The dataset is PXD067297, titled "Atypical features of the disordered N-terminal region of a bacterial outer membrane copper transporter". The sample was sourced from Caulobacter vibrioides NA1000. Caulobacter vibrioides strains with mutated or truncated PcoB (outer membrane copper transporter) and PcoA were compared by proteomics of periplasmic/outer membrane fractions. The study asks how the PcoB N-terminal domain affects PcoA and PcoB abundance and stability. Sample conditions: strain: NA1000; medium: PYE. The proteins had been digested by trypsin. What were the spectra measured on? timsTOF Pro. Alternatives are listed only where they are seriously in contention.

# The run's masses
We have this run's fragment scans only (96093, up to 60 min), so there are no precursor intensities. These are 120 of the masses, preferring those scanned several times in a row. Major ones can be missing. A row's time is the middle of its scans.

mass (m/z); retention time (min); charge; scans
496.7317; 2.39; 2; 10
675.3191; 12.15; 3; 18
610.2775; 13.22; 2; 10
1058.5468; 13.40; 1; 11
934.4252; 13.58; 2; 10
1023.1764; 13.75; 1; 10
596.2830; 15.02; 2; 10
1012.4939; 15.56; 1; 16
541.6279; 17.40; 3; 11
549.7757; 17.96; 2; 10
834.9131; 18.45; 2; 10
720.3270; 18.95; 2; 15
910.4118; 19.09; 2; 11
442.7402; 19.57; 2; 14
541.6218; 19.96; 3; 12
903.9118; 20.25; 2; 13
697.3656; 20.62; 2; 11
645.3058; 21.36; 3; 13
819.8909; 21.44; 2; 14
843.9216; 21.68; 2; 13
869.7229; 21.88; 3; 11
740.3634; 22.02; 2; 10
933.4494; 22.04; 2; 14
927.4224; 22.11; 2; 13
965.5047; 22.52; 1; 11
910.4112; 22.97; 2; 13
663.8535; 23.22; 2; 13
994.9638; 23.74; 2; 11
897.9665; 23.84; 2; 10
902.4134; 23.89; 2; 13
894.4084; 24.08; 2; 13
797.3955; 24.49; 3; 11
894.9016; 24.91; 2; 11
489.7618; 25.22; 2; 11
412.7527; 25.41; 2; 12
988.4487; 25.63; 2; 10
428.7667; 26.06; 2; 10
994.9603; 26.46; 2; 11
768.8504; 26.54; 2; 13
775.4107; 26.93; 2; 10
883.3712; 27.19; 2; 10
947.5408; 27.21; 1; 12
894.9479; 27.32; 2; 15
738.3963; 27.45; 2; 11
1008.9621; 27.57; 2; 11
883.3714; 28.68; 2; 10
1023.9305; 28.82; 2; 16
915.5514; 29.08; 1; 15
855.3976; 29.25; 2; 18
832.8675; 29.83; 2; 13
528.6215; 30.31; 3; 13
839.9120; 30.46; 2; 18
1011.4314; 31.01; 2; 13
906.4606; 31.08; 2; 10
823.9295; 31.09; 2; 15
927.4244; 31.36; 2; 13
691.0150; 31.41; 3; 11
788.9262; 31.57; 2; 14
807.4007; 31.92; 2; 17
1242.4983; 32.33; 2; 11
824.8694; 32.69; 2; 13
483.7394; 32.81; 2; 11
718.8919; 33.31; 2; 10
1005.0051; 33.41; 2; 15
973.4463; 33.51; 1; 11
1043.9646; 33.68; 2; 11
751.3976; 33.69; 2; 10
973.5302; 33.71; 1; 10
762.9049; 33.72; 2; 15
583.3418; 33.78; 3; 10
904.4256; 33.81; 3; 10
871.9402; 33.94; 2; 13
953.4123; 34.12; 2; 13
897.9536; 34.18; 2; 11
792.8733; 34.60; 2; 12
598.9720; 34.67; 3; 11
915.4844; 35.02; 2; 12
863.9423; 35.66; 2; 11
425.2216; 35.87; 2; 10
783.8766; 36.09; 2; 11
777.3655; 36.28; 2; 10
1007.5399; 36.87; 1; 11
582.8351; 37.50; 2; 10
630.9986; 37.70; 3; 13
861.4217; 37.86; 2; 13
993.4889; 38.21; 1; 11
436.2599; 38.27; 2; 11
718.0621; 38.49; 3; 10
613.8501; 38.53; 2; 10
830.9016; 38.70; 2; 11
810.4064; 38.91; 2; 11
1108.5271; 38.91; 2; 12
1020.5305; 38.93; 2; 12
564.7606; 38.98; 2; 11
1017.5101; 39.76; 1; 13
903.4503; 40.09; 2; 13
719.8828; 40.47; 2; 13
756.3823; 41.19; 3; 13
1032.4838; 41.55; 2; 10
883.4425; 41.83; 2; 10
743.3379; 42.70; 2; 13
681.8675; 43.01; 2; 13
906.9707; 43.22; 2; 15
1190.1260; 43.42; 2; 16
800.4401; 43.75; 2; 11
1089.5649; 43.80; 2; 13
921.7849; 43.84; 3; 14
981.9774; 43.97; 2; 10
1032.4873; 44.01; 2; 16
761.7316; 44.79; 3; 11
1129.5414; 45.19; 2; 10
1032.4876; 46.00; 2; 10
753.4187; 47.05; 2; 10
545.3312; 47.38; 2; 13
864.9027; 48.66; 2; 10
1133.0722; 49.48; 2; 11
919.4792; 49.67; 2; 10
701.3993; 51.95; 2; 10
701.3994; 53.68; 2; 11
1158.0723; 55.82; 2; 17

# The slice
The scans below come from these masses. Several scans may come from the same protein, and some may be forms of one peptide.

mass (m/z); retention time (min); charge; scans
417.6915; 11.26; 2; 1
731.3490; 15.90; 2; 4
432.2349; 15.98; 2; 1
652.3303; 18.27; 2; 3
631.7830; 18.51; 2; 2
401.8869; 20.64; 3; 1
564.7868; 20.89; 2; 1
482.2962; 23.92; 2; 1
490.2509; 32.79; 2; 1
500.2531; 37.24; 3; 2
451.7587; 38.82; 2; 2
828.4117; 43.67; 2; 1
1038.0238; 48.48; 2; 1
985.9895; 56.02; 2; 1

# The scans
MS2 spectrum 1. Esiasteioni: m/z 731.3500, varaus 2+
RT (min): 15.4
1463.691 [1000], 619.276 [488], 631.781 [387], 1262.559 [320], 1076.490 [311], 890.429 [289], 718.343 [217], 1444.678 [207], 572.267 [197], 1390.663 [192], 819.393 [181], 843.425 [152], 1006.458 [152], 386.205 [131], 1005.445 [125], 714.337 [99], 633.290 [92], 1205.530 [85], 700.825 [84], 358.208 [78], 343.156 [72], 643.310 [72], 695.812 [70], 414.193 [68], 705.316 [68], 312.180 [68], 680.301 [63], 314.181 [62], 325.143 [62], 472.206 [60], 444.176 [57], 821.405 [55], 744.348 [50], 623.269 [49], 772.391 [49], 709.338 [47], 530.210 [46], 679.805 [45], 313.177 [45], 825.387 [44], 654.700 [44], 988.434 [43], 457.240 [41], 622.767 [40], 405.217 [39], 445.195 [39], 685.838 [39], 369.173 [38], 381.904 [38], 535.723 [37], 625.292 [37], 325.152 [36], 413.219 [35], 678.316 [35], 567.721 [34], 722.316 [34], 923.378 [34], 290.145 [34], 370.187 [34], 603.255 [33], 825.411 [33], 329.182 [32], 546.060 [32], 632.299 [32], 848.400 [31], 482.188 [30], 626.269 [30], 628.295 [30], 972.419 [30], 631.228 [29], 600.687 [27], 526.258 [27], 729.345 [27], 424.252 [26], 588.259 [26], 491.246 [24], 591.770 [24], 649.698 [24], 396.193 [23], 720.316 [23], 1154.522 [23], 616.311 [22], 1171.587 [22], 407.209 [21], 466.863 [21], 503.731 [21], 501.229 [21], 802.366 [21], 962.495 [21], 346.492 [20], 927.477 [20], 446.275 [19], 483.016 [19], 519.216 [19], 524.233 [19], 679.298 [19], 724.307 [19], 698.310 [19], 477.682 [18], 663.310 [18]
Putative peptide: AKGEADATVFC(cam)HR
Confidence: 99%
Annotated peaks: 312.180 -> y2+, 358.208 -> a4+, 369.173 -> b4-NH3+, 386.205 -> b4+, 457.240 -> b5+, 472.206 -> y3+, 572.267 -> b6+, 619.276 -> y4+, 622.767 -> y11-H2O++, 623.269 -> y11-NH3++, 625.292 -> b7-H2O+, 626.269 -> b7-NH3+, 631.781 -> y11++, 643.310 -> b7+, 718.343 -> y5+, 744.348 -> b8+, 802.366 -> y6-NH3+, 819.393 -> y6+, 825.411 -> b9-H2O+, 843.425 -> b9+, 890.429 -> y7+, 988.434 -> y8-NH3+, 1005.445 -> y8+, 1006.458 -> y8+ iso1, 1076.490 -> y9+, 1205.530 -> y10+, 1262.559 -> y11+, 1390.663 -> y12+

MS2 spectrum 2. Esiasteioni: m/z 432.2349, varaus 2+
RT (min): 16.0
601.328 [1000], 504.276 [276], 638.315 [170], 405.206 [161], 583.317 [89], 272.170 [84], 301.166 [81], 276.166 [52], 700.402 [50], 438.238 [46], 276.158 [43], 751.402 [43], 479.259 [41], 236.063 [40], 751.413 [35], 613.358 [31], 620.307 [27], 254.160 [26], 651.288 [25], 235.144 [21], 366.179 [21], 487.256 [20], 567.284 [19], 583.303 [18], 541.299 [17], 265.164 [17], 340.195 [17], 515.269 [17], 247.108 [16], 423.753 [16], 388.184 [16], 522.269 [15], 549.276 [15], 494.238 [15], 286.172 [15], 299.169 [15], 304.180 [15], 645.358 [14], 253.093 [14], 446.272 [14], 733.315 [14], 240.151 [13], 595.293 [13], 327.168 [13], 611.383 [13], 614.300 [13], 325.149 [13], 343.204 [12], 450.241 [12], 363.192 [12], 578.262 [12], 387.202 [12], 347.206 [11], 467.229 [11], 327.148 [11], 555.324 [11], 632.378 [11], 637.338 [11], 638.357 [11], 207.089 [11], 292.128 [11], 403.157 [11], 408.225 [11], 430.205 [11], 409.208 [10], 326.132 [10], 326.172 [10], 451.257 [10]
Putative peptide: YVPVETR
Confidence: 99%
Annotated peaks: 235.144 -> a2+, 276.166 -> y2+, 301.166 -> y5++, 326.172 -> int. PVE, 387.202 -> y3-H2O+, 388.184 -> y3-NH3+, 405.206 -> y3+, 487.256 -> y4-NH3+, 504.276 -> y4+, 583.317 -> y5-H2O+, 601.328 -> y5+, 700.402 -> y6+

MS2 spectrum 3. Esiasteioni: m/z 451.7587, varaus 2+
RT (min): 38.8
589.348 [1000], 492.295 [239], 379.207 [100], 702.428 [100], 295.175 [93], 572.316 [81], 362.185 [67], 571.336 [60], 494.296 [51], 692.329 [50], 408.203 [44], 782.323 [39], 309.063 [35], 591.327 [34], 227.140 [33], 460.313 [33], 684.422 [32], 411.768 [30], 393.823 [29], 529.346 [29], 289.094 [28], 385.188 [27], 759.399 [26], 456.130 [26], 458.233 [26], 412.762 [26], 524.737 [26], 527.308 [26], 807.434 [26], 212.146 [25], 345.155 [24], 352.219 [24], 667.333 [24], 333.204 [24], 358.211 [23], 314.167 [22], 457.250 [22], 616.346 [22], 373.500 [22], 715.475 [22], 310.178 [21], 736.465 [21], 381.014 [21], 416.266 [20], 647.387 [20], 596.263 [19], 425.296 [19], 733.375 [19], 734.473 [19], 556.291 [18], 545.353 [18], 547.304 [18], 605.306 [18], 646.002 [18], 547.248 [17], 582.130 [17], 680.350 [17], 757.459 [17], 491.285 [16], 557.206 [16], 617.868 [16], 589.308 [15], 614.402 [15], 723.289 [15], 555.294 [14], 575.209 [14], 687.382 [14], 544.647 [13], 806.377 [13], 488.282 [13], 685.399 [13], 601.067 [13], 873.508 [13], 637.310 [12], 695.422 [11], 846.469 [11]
Putative peptide: EALPIFGR
Confidence: 98%
Annotated peaks: 295.175 -> y5++, 314.167 -> b3+, 358.211 -> int. PIF, 362.185 -> y3-NH3+, 379.207 -> y3+, 492.295 -> y4+, 572.316 -> y5-NH3+, 589.348 -> y5+, 685.399 -> y6-NH3+, 702.428 -> y6+

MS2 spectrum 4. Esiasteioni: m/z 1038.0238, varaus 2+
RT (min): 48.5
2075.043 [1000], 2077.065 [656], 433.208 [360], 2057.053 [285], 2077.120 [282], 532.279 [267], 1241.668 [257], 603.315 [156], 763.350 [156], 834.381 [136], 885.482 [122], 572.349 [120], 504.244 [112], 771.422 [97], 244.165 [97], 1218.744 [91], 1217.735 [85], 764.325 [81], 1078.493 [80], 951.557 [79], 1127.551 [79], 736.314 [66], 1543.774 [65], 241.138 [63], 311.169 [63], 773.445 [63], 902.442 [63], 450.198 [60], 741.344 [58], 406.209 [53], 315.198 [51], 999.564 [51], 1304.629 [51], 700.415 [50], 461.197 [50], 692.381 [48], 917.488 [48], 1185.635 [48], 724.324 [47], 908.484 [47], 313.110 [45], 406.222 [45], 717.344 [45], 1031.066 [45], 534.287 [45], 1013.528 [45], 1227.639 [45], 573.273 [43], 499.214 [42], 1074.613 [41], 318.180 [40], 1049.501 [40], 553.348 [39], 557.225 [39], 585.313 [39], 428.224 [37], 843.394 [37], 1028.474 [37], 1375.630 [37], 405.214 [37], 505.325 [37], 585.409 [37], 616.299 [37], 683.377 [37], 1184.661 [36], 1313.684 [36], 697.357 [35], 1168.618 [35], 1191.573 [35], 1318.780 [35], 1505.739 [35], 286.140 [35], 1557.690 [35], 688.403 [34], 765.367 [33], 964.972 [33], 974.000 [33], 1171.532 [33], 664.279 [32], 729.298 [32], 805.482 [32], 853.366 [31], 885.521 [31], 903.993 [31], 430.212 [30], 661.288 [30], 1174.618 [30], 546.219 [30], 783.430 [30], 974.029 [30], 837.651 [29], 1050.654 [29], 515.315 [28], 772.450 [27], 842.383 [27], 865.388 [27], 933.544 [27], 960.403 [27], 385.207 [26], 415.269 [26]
Putative peptide: VDAFVAC(cam)AGWLNAQGLSAPK
Confidence: 99%
Annotated peaks: 244.165 -> y2+, 286.140 -> b3+, 315.198 -> y3+, 318.180 -> int. AFV, 385.207 -> y4-NH3+, 405.214 -> a4+, 433.208 -> b4+, 515.315 -> y5+, 532.279 -> b5+, 572.349 -> y6+, 585.313 -> b6-H2O+, 603.315 -> b6+, 683.377 -> y7-NH3+, 763.350 -> b7+, 771.422 -> y8+, 834.381 -> b8+, 885.482 -> y9+, 1184.661 -> y11+, 1241.668 -> y12+, 1304.629 -> b12+, 1375.630 -> b13+, 1543.774 -> y15+, 2075.043 -> parent+

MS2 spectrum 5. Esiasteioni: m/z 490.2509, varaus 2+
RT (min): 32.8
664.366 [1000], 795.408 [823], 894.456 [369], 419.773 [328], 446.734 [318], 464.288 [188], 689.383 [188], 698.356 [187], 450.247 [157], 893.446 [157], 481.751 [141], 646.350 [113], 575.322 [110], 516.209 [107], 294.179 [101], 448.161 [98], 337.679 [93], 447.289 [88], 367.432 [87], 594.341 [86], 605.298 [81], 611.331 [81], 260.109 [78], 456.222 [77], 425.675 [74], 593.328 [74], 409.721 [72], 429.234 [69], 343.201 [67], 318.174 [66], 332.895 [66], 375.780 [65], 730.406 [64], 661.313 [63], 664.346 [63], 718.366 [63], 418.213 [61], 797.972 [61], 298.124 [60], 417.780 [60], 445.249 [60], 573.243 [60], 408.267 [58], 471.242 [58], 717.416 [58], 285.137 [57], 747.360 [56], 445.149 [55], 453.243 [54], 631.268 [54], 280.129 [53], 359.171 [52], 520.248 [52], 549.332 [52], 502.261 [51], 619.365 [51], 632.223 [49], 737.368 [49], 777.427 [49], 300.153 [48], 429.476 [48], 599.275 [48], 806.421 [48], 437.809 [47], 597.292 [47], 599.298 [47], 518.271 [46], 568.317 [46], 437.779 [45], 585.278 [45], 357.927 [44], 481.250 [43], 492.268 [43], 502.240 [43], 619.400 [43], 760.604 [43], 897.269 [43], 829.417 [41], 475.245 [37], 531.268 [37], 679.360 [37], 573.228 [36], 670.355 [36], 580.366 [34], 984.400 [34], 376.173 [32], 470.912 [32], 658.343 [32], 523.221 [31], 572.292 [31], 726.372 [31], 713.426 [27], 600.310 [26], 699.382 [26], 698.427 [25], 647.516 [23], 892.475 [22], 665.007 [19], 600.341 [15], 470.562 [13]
Putative peptide: SPMAEGLFK
Confidence: 99%
Annotated peaks: 294.179 -> y2+, 298.124 -> b3-H2O+, 300.153 -> int. EGL, 446.734 -> y8++, 464.288 -> y4+, 481.250 -> parent-H2O++, 516.209 -> b5+, 573.228 -> b6+, 575.322 -> y5-H2O+, 593.328 -> y5+, 646.350 -> y6-H2O+, 664.366 -> y6+, 795.408 -> y7+, 892.475 -> y8+

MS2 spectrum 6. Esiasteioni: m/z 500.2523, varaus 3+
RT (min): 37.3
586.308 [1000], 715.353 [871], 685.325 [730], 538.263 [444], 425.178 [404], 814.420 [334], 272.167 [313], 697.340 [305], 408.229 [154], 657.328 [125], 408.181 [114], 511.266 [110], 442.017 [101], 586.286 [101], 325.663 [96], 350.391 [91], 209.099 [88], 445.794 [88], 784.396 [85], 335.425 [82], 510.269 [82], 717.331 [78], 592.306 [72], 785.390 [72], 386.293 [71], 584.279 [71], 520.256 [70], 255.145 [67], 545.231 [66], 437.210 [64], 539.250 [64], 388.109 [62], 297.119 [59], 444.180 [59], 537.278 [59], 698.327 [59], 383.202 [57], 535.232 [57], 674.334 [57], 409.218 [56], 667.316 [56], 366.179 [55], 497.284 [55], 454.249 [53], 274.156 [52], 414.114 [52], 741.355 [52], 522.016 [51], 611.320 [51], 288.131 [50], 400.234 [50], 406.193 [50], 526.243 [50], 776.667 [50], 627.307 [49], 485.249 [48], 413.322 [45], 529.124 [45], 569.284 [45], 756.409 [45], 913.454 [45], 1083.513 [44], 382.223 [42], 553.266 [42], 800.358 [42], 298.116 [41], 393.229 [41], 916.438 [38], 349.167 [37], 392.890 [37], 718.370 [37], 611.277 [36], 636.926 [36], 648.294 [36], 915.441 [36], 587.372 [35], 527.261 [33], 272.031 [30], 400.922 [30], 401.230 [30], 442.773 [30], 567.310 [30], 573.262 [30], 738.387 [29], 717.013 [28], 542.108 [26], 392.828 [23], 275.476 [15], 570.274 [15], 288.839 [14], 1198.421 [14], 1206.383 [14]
Putative peptide: TAHDIFVEWQPR
Confidence: 99%
Annotated peaks: 255.145 -> y2-NH3+, 272.167 -> y2+, 366.179 -> int. HDI, 383.202 -> y3-NH3+, 400.234 -> y3+, 425.178 -> b4+, 510.269 -> a5+, 520.256 -> b5-H2O+, 538.263 -> b5+, 569.284 -> y4-NH3+, 586.308 -> y4+, 667.316 -> b6-H2O+, 685.325 -> b6+, 697.340 -> y5-H2O+, 698.327 -> y5-NH3+, 715.353 -> y5+, 756.409 -> a7+, 784.396 -> b7+, 814.420 -> y6+, 913.454 -> b8+

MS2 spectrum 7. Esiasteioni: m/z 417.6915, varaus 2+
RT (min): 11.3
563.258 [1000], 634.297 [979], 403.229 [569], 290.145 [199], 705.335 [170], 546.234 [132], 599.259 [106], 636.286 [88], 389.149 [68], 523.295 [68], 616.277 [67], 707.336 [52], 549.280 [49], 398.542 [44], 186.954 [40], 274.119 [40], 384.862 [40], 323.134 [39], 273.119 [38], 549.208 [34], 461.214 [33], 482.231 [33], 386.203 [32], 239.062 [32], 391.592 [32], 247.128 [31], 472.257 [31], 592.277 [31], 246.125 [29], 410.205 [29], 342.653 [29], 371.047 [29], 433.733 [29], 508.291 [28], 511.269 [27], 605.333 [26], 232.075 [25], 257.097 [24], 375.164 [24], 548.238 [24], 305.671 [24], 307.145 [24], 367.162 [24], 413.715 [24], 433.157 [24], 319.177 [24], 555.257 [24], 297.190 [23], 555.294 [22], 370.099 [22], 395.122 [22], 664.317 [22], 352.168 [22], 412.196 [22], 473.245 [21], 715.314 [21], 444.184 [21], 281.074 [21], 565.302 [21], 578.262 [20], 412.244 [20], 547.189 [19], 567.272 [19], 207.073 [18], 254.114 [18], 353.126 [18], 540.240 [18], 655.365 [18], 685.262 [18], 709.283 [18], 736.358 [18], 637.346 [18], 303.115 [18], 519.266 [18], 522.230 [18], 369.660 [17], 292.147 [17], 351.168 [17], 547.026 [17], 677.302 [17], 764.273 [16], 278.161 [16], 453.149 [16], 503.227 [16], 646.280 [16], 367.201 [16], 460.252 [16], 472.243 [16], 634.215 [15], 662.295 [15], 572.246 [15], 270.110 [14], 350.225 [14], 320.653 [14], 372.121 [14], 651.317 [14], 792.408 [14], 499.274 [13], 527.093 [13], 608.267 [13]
Putative peptide: EAAC(cam)LDR
Confidence: 99%
Annotated peaks: 232.075 -> int. AC(cam), 246.125 -> int. C(cam)L-CO, 254.114 -> b3-H2O+, 273.119 -> y2-NH3+, 274.119 -> int. C(cam)L, 290.145 -> y2+, 386.203 -> y3-NH3+, 389.149 -> int. C(cam)LD, 403.229 -> y3+, 546.234 -> y4-NH3+, 563.258 -> y4+, 634.297 -> y5+, 705.335 -> y6+

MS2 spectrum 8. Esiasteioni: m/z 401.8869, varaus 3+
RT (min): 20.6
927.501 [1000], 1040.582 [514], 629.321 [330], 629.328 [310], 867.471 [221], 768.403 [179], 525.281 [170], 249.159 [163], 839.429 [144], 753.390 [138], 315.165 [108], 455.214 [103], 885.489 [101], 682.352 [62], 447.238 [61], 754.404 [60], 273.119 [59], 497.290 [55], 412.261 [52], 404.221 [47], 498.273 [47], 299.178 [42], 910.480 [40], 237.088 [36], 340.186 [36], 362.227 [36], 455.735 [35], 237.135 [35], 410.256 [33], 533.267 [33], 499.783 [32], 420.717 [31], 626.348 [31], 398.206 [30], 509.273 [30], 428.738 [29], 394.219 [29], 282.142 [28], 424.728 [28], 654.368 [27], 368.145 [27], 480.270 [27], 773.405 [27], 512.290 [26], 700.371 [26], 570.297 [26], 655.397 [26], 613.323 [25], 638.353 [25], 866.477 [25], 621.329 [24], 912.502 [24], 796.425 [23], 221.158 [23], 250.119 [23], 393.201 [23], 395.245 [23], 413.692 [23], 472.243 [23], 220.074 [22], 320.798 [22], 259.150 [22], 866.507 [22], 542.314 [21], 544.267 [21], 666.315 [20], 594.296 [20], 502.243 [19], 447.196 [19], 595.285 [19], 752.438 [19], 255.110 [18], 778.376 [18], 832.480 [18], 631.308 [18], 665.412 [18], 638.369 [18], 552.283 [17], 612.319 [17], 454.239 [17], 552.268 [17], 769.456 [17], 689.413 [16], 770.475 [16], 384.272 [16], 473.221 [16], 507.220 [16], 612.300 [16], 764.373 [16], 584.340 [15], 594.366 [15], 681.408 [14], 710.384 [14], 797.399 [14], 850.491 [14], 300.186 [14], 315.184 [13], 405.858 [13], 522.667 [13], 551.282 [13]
Putative peptide: YLAARPELDR
Confidence: 85%
Lower-ranked matches: something unlisted [15%]
Annotated peaks: 249.159 -> a2+, 273.119 -> y2-NH3+, 315.165 -> y5++, 340.186 -> int. PEL, 428.738 -> y7++, 454.239 -> int. ARPE, 455.214 -> int. PELD, 455.735 -> y8-NH3++, 512.290 -> y9-NH3++, 612.300 -> y5-NH3+, 629.328 -> y5+, 654.368 -> b6-H2O+, 768.403 -> y6-NH3+, 839.429 -> y7-NH3+, 910.480 -> y8-NH3+, 927.501 -> y8+, 1040.582 -> y9+

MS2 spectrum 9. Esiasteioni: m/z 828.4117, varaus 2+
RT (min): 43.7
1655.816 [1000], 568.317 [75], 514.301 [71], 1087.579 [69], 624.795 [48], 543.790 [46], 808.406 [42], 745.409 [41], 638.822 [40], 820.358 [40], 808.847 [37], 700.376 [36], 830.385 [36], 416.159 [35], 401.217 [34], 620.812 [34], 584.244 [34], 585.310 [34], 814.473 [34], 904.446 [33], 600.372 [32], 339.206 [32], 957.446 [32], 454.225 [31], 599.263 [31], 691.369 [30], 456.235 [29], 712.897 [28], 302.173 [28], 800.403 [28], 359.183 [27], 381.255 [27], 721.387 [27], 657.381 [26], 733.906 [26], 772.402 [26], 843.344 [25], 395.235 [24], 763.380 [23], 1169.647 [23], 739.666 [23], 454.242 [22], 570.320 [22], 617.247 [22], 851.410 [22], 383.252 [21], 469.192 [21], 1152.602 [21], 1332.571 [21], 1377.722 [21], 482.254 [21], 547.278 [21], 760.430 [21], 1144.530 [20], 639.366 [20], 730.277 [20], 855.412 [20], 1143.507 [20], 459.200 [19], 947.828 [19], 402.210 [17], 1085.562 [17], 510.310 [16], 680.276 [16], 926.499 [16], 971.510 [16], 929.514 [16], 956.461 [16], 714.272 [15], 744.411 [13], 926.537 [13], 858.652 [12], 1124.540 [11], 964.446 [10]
Putative peptide: DYHAENLIWLPER
Confidence: 90%
Annotated peaks: 401.217 -> y3+, 416.159 -> b3+, 469.192 -> b4-H2O+, 514.301 -> y4+, 585.310 -> y9++, 700.376 -> y5+, 730.277 -> b6+, 926.537 -> y7+, 956.461 -> b8+, 1152.602 -> y9-NH3+, 1169.647 -> y9+, 1377.722 -> y11+, 1655.816 -> parent+

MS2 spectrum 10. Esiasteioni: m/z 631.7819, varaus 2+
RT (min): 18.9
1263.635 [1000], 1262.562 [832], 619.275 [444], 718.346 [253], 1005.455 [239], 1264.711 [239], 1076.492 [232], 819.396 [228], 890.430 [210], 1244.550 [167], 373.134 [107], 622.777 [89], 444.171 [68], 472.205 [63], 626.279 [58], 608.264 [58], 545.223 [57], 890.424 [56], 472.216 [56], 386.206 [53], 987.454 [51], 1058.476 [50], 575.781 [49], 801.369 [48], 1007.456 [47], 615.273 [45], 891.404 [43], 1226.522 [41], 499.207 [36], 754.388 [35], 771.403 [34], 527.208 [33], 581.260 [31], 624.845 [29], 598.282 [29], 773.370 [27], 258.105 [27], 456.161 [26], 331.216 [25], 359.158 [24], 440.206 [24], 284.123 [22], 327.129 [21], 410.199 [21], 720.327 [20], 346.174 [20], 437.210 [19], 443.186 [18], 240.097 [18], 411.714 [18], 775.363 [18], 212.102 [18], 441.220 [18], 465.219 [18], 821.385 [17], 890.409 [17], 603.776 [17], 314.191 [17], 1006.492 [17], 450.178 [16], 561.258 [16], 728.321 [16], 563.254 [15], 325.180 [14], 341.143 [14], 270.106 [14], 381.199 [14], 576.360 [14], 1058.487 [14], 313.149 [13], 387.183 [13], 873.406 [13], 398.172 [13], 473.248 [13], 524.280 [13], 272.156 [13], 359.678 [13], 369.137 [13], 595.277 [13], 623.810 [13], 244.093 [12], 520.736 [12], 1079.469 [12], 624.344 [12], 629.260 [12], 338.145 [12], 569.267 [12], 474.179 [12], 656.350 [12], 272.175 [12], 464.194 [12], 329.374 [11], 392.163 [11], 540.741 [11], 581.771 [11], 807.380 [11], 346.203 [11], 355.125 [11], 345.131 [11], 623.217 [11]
Against scan 1, the neutral mass is about 199.14 Da lighter. Recurring here: scan 1's y3+, y4+, y5+, y6+, y7+, y8+ and y9+. Shifted by that mass: scan 1's b5+ to 258.105 (b3+ here), b6+ to 373.134 (b4+ here), b7+ to 444.171 (b5+ here), b8+ to 545.223 (b6+ here).
Putative peptide: GEADATVFC(cam)HR
Confidence: 99%
Annotated peaks: 240.097 -> b3-H2O+, 258.105 -> b3+, 355.125 -> b4-H2O+, 359.158 -> int. ADAT, 359.678 -> y5++, 373.134 -> b4+, 387.183 -> int. DATV, 410.199 -> y6++, 437.210 -> y7-NH3++, 444.171 -> b5+, 472.205 -> y3+, 527.208 -> b6-H2O+, 545.223 -> b6+, 619.275 -> y4+, 622.777 -> parent-H2O++, 626.279 -> b7-H2O+, 718.346 -> y5+, 801.369 -> y6-H2O+, 819.396 -> y6+, 873.406 -> y7-NH3+, 890.430 -> y7+, 987.454 -> y8-H2O+, 1005.455 -> y8+, 1058.487 -> y9-H2O+, 1076.492 -> y9+, 1262.562 -> parent+

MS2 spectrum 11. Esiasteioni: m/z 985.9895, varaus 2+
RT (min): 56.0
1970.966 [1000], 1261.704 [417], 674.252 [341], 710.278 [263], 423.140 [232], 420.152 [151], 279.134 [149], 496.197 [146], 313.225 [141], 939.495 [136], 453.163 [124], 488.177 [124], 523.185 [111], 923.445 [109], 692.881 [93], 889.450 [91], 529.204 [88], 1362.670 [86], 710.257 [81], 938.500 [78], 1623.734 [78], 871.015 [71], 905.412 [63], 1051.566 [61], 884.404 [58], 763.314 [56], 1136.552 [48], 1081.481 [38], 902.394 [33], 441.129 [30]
Putative peptide: YDGSTWPLLTYDDLALK
Confidence: 60%
Lower-ranked matches: something unlisted [40%]
Annotated peaks: 313.225 -> y3-H2O+, 710.278 -> b6+, 902.394 -> b8-H2O+, 938.500 -> y8+, 1051.566 -> y9+, 1261.704 -> y11+, 1970.966 -> parent+

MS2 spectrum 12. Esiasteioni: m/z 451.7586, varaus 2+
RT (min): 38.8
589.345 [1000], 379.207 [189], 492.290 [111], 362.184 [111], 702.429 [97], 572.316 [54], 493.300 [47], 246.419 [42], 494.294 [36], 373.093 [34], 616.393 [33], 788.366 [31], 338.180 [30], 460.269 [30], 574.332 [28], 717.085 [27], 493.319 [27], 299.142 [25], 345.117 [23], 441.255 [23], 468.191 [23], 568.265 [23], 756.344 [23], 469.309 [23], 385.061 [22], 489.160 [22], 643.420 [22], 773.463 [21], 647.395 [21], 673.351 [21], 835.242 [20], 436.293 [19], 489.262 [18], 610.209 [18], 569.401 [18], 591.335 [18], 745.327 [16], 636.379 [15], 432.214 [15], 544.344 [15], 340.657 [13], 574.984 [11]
The same precursor as scan 3 and at about the same time. Shared peaks include scan 3's y3+, y4+, y5+ and y6+.
Putative peptide: EALPIFGR
Confidence: 99%
Annotated peaks: 362.184 -> y3-NH3+, 379.207 -> y3+, 492.290 -> y4+, 572.316 -> y5-NH3+, 589.345 -> y5+, 702.429 -> y6+, 773.463 -> y7+

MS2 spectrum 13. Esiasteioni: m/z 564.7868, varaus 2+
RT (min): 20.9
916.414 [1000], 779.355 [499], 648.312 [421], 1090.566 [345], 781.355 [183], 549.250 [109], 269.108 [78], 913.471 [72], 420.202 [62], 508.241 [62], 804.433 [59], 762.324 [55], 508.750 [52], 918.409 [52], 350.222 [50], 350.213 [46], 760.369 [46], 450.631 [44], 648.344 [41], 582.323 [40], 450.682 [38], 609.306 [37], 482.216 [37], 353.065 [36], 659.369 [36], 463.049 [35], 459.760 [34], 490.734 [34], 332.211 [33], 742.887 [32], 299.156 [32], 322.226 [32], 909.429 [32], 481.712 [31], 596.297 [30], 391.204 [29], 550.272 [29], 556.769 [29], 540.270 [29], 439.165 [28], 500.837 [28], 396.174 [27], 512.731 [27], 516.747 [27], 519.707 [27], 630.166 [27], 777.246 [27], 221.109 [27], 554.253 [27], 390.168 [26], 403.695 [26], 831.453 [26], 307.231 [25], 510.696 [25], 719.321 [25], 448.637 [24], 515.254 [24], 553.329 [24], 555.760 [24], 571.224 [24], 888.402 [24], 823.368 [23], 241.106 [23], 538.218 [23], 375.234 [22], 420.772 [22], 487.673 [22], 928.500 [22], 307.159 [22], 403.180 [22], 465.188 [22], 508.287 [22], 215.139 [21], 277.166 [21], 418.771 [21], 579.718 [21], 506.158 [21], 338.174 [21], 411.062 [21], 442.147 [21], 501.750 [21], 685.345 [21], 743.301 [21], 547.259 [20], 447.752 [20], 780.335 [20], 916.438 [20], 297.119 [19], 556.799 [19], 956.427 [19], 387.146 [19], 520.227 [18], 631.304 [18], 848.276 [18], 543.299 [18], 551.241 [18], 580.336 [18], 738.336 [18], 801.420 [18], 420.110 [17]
Putative peptide: LVHMVENMR
Confidence: 99%
Annotated peaks: 269.108 -> int. HM, 322.226 -> a3+, 332.211 -> b3-H2O+, 350.222 -> b3+, 403.180 -> y3-NH3+, 403.695 -> b7-NH3++, 420.202 -> y3+, 508.241 -> y8++, 549.250 -> y4+, 580.336 -> b5+, 648.312 -> y5+, 762.324 -> y6-NH3+, 779.355 -> y6+, 916.414 -> y7+

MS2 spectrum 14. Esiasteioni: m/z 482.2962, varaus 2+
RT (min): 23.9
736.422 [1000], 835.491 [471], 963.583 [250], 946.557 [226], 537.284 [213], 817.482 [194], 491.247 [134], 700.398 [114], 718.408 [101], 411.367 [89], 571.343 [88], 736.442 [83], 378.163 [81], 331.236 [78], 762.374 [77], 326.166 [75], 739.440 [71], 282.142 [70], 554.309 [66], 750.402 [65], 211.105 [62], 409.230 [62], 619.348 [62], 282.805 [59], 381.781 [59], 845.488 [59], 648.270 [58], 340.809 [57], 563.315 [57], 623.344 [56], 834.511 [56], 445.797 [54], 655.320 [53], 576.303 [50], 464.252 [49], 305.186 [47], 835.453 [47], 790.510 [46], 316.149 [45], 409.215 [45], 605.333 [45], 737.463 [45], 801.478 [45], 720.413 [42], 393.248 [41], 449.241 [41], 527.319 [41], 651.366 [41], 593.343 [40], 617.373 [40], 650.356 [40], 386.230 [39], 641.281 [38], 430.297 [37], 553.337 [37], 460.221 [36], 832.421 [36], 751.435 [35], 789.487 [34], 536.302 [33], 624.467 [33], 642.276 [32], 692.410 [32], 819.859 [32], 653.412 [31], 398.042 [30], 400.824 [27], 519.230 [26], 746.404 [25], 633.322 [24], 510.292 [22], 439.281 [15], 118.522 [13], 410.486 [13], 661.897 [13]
Putative peptide: KVLTEFVK
Confidence: 99%
Annotated peaks: 378.163 -> int. TEF, 393.248 -> y3+, 491.247 -> int. LTEF, 553.337 -> b5-H2O+, 571.343 -> b5+, 605.333 -> y5-H2O+, 623.344 -> y5+, 700.398 -> b6-H2O+, 718.408 -> b6+, 736.422 -> y6+, 789.487 -> a7+, 817.482 -> b7+, 835.491 -> y7+, 963.583 -> parent+

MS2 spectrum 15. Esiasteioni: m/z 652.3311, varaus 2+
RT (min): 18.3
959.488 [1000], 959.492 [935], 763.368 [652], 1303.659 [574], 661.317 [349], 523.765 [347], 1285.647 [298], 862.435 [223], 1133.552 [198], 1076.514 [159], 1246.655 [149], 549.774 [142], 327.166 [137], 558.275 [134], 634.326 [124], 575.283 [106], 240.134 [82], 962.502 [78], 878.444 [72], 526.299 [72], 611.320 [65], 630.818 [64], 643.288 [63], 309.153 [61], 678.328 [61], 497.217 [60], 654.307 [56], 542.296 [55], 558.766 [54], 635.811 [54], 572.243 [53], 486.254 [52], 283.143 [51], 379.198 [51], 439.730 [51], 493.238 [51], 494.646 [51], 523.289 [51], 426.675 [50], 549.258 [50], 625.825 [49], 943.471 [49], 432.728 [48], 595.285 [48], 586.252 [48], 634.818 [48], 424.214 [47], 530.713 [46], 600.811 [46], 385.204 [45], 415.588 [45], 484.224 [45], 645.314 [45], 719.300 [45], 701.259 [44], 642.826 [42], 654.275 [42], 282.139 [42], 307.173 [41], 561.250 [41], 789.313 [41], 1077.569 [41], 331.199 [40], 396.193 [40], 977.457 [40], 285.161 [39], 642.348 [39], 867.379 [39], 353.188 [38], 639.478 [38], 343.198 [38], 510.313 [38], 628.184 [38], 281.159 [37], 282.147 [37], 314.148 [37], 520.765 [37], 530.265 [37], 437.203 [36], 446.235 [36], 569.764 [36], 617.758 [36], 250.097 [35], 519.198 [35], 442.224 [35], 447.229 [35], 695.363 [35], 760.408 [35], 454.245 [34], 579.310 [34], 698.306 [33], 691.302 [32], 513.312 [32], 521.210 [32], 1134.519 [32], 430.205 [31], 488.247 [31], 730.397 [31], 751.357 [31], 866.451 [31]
Putative peptide: GLSSPVTSQTGNR
Confidence: 99%
Annotated peaks: 240.134 -> b3-H2O+, 327.166 -> b4-H2O+, 424.214 -> b5-H2O+, 430.205 -> y4-NH3+, 442.224 -> b5+, 447.229 -> y4+, 523.289 -> b6-H2O+, 523.765 -> y10++, 558.275 -> y11-H2O++, 558.766 -> y11-NH3++, 575.283 -> y5+, 642.348 -> b7+, 763.368 -> y7+, 862.435 -> y8+, 959.492 -> y9+, 1133.552 -> y11+, 1246.655 -> y12+, 1303.659 -> parent+

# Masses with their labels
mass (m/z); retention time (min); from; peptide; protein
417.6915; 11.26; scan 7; EAAC(cam)LDR; amgK
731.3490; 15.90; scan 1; AKGEADATVFC(cam)HR; amgK
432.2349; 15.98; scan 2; YVPVETR; amgK
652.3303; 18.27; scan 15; GLSSPVTSQTGNR; NAD(P) transhydrogenase subunit beta (A0A0H3CEU9)
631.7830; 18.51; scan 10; GEADATVFC(cam)HR; amgK
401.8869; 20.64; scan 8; YLAARPELDR; amgK
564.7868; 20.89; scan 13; LVHMVENMR; FAD-dependent dehydrogenase (A0A0H3C7H0)
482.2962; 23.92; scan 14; KVLTEFVK; FAD-dependent dehydrogenase (A0A0H3C7H0)
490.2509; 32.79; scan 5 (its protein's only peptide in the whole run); SPMAEGLFK; Arsenate reductase (A0A0H3CC27) (rests on one peptide)
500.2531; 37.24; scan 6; TAHDIFVEWQPR; amgK
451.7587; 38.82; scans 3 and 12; EALPIFGR; FAD-dependent dehydrogenase (A0A0H3C7H0)
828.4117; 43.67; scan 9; DYHAENLIWLPER; amgK
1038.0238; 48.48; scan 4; VDAFVAC(cam)AGWLNAQGLSAPK; amgK
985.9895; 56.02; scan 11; YDGSTWPLLTYDDLALK (uncertain); amgK, if the peptide is right

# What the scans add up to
- Scans 1, 2, 4, 6, 7, 8, 9 and 10: 8 peptides of N-acetylmuramate/N-acetylglucosamine kinase (amgK, Q9A2M2). These scans cover residues 86-105, 178-189, 212-237, 276-292 and 356-362 of its 363 residues. Scan 11 may belong here too.
- Scans 3, 12, 13 and 14: 3 peptides of FAD-dependent dehydrogenase (CCNA_01490, A0A0H3C7H0). These scans cover residues 182-189, 209-217 and 460-467 of its 546 residues.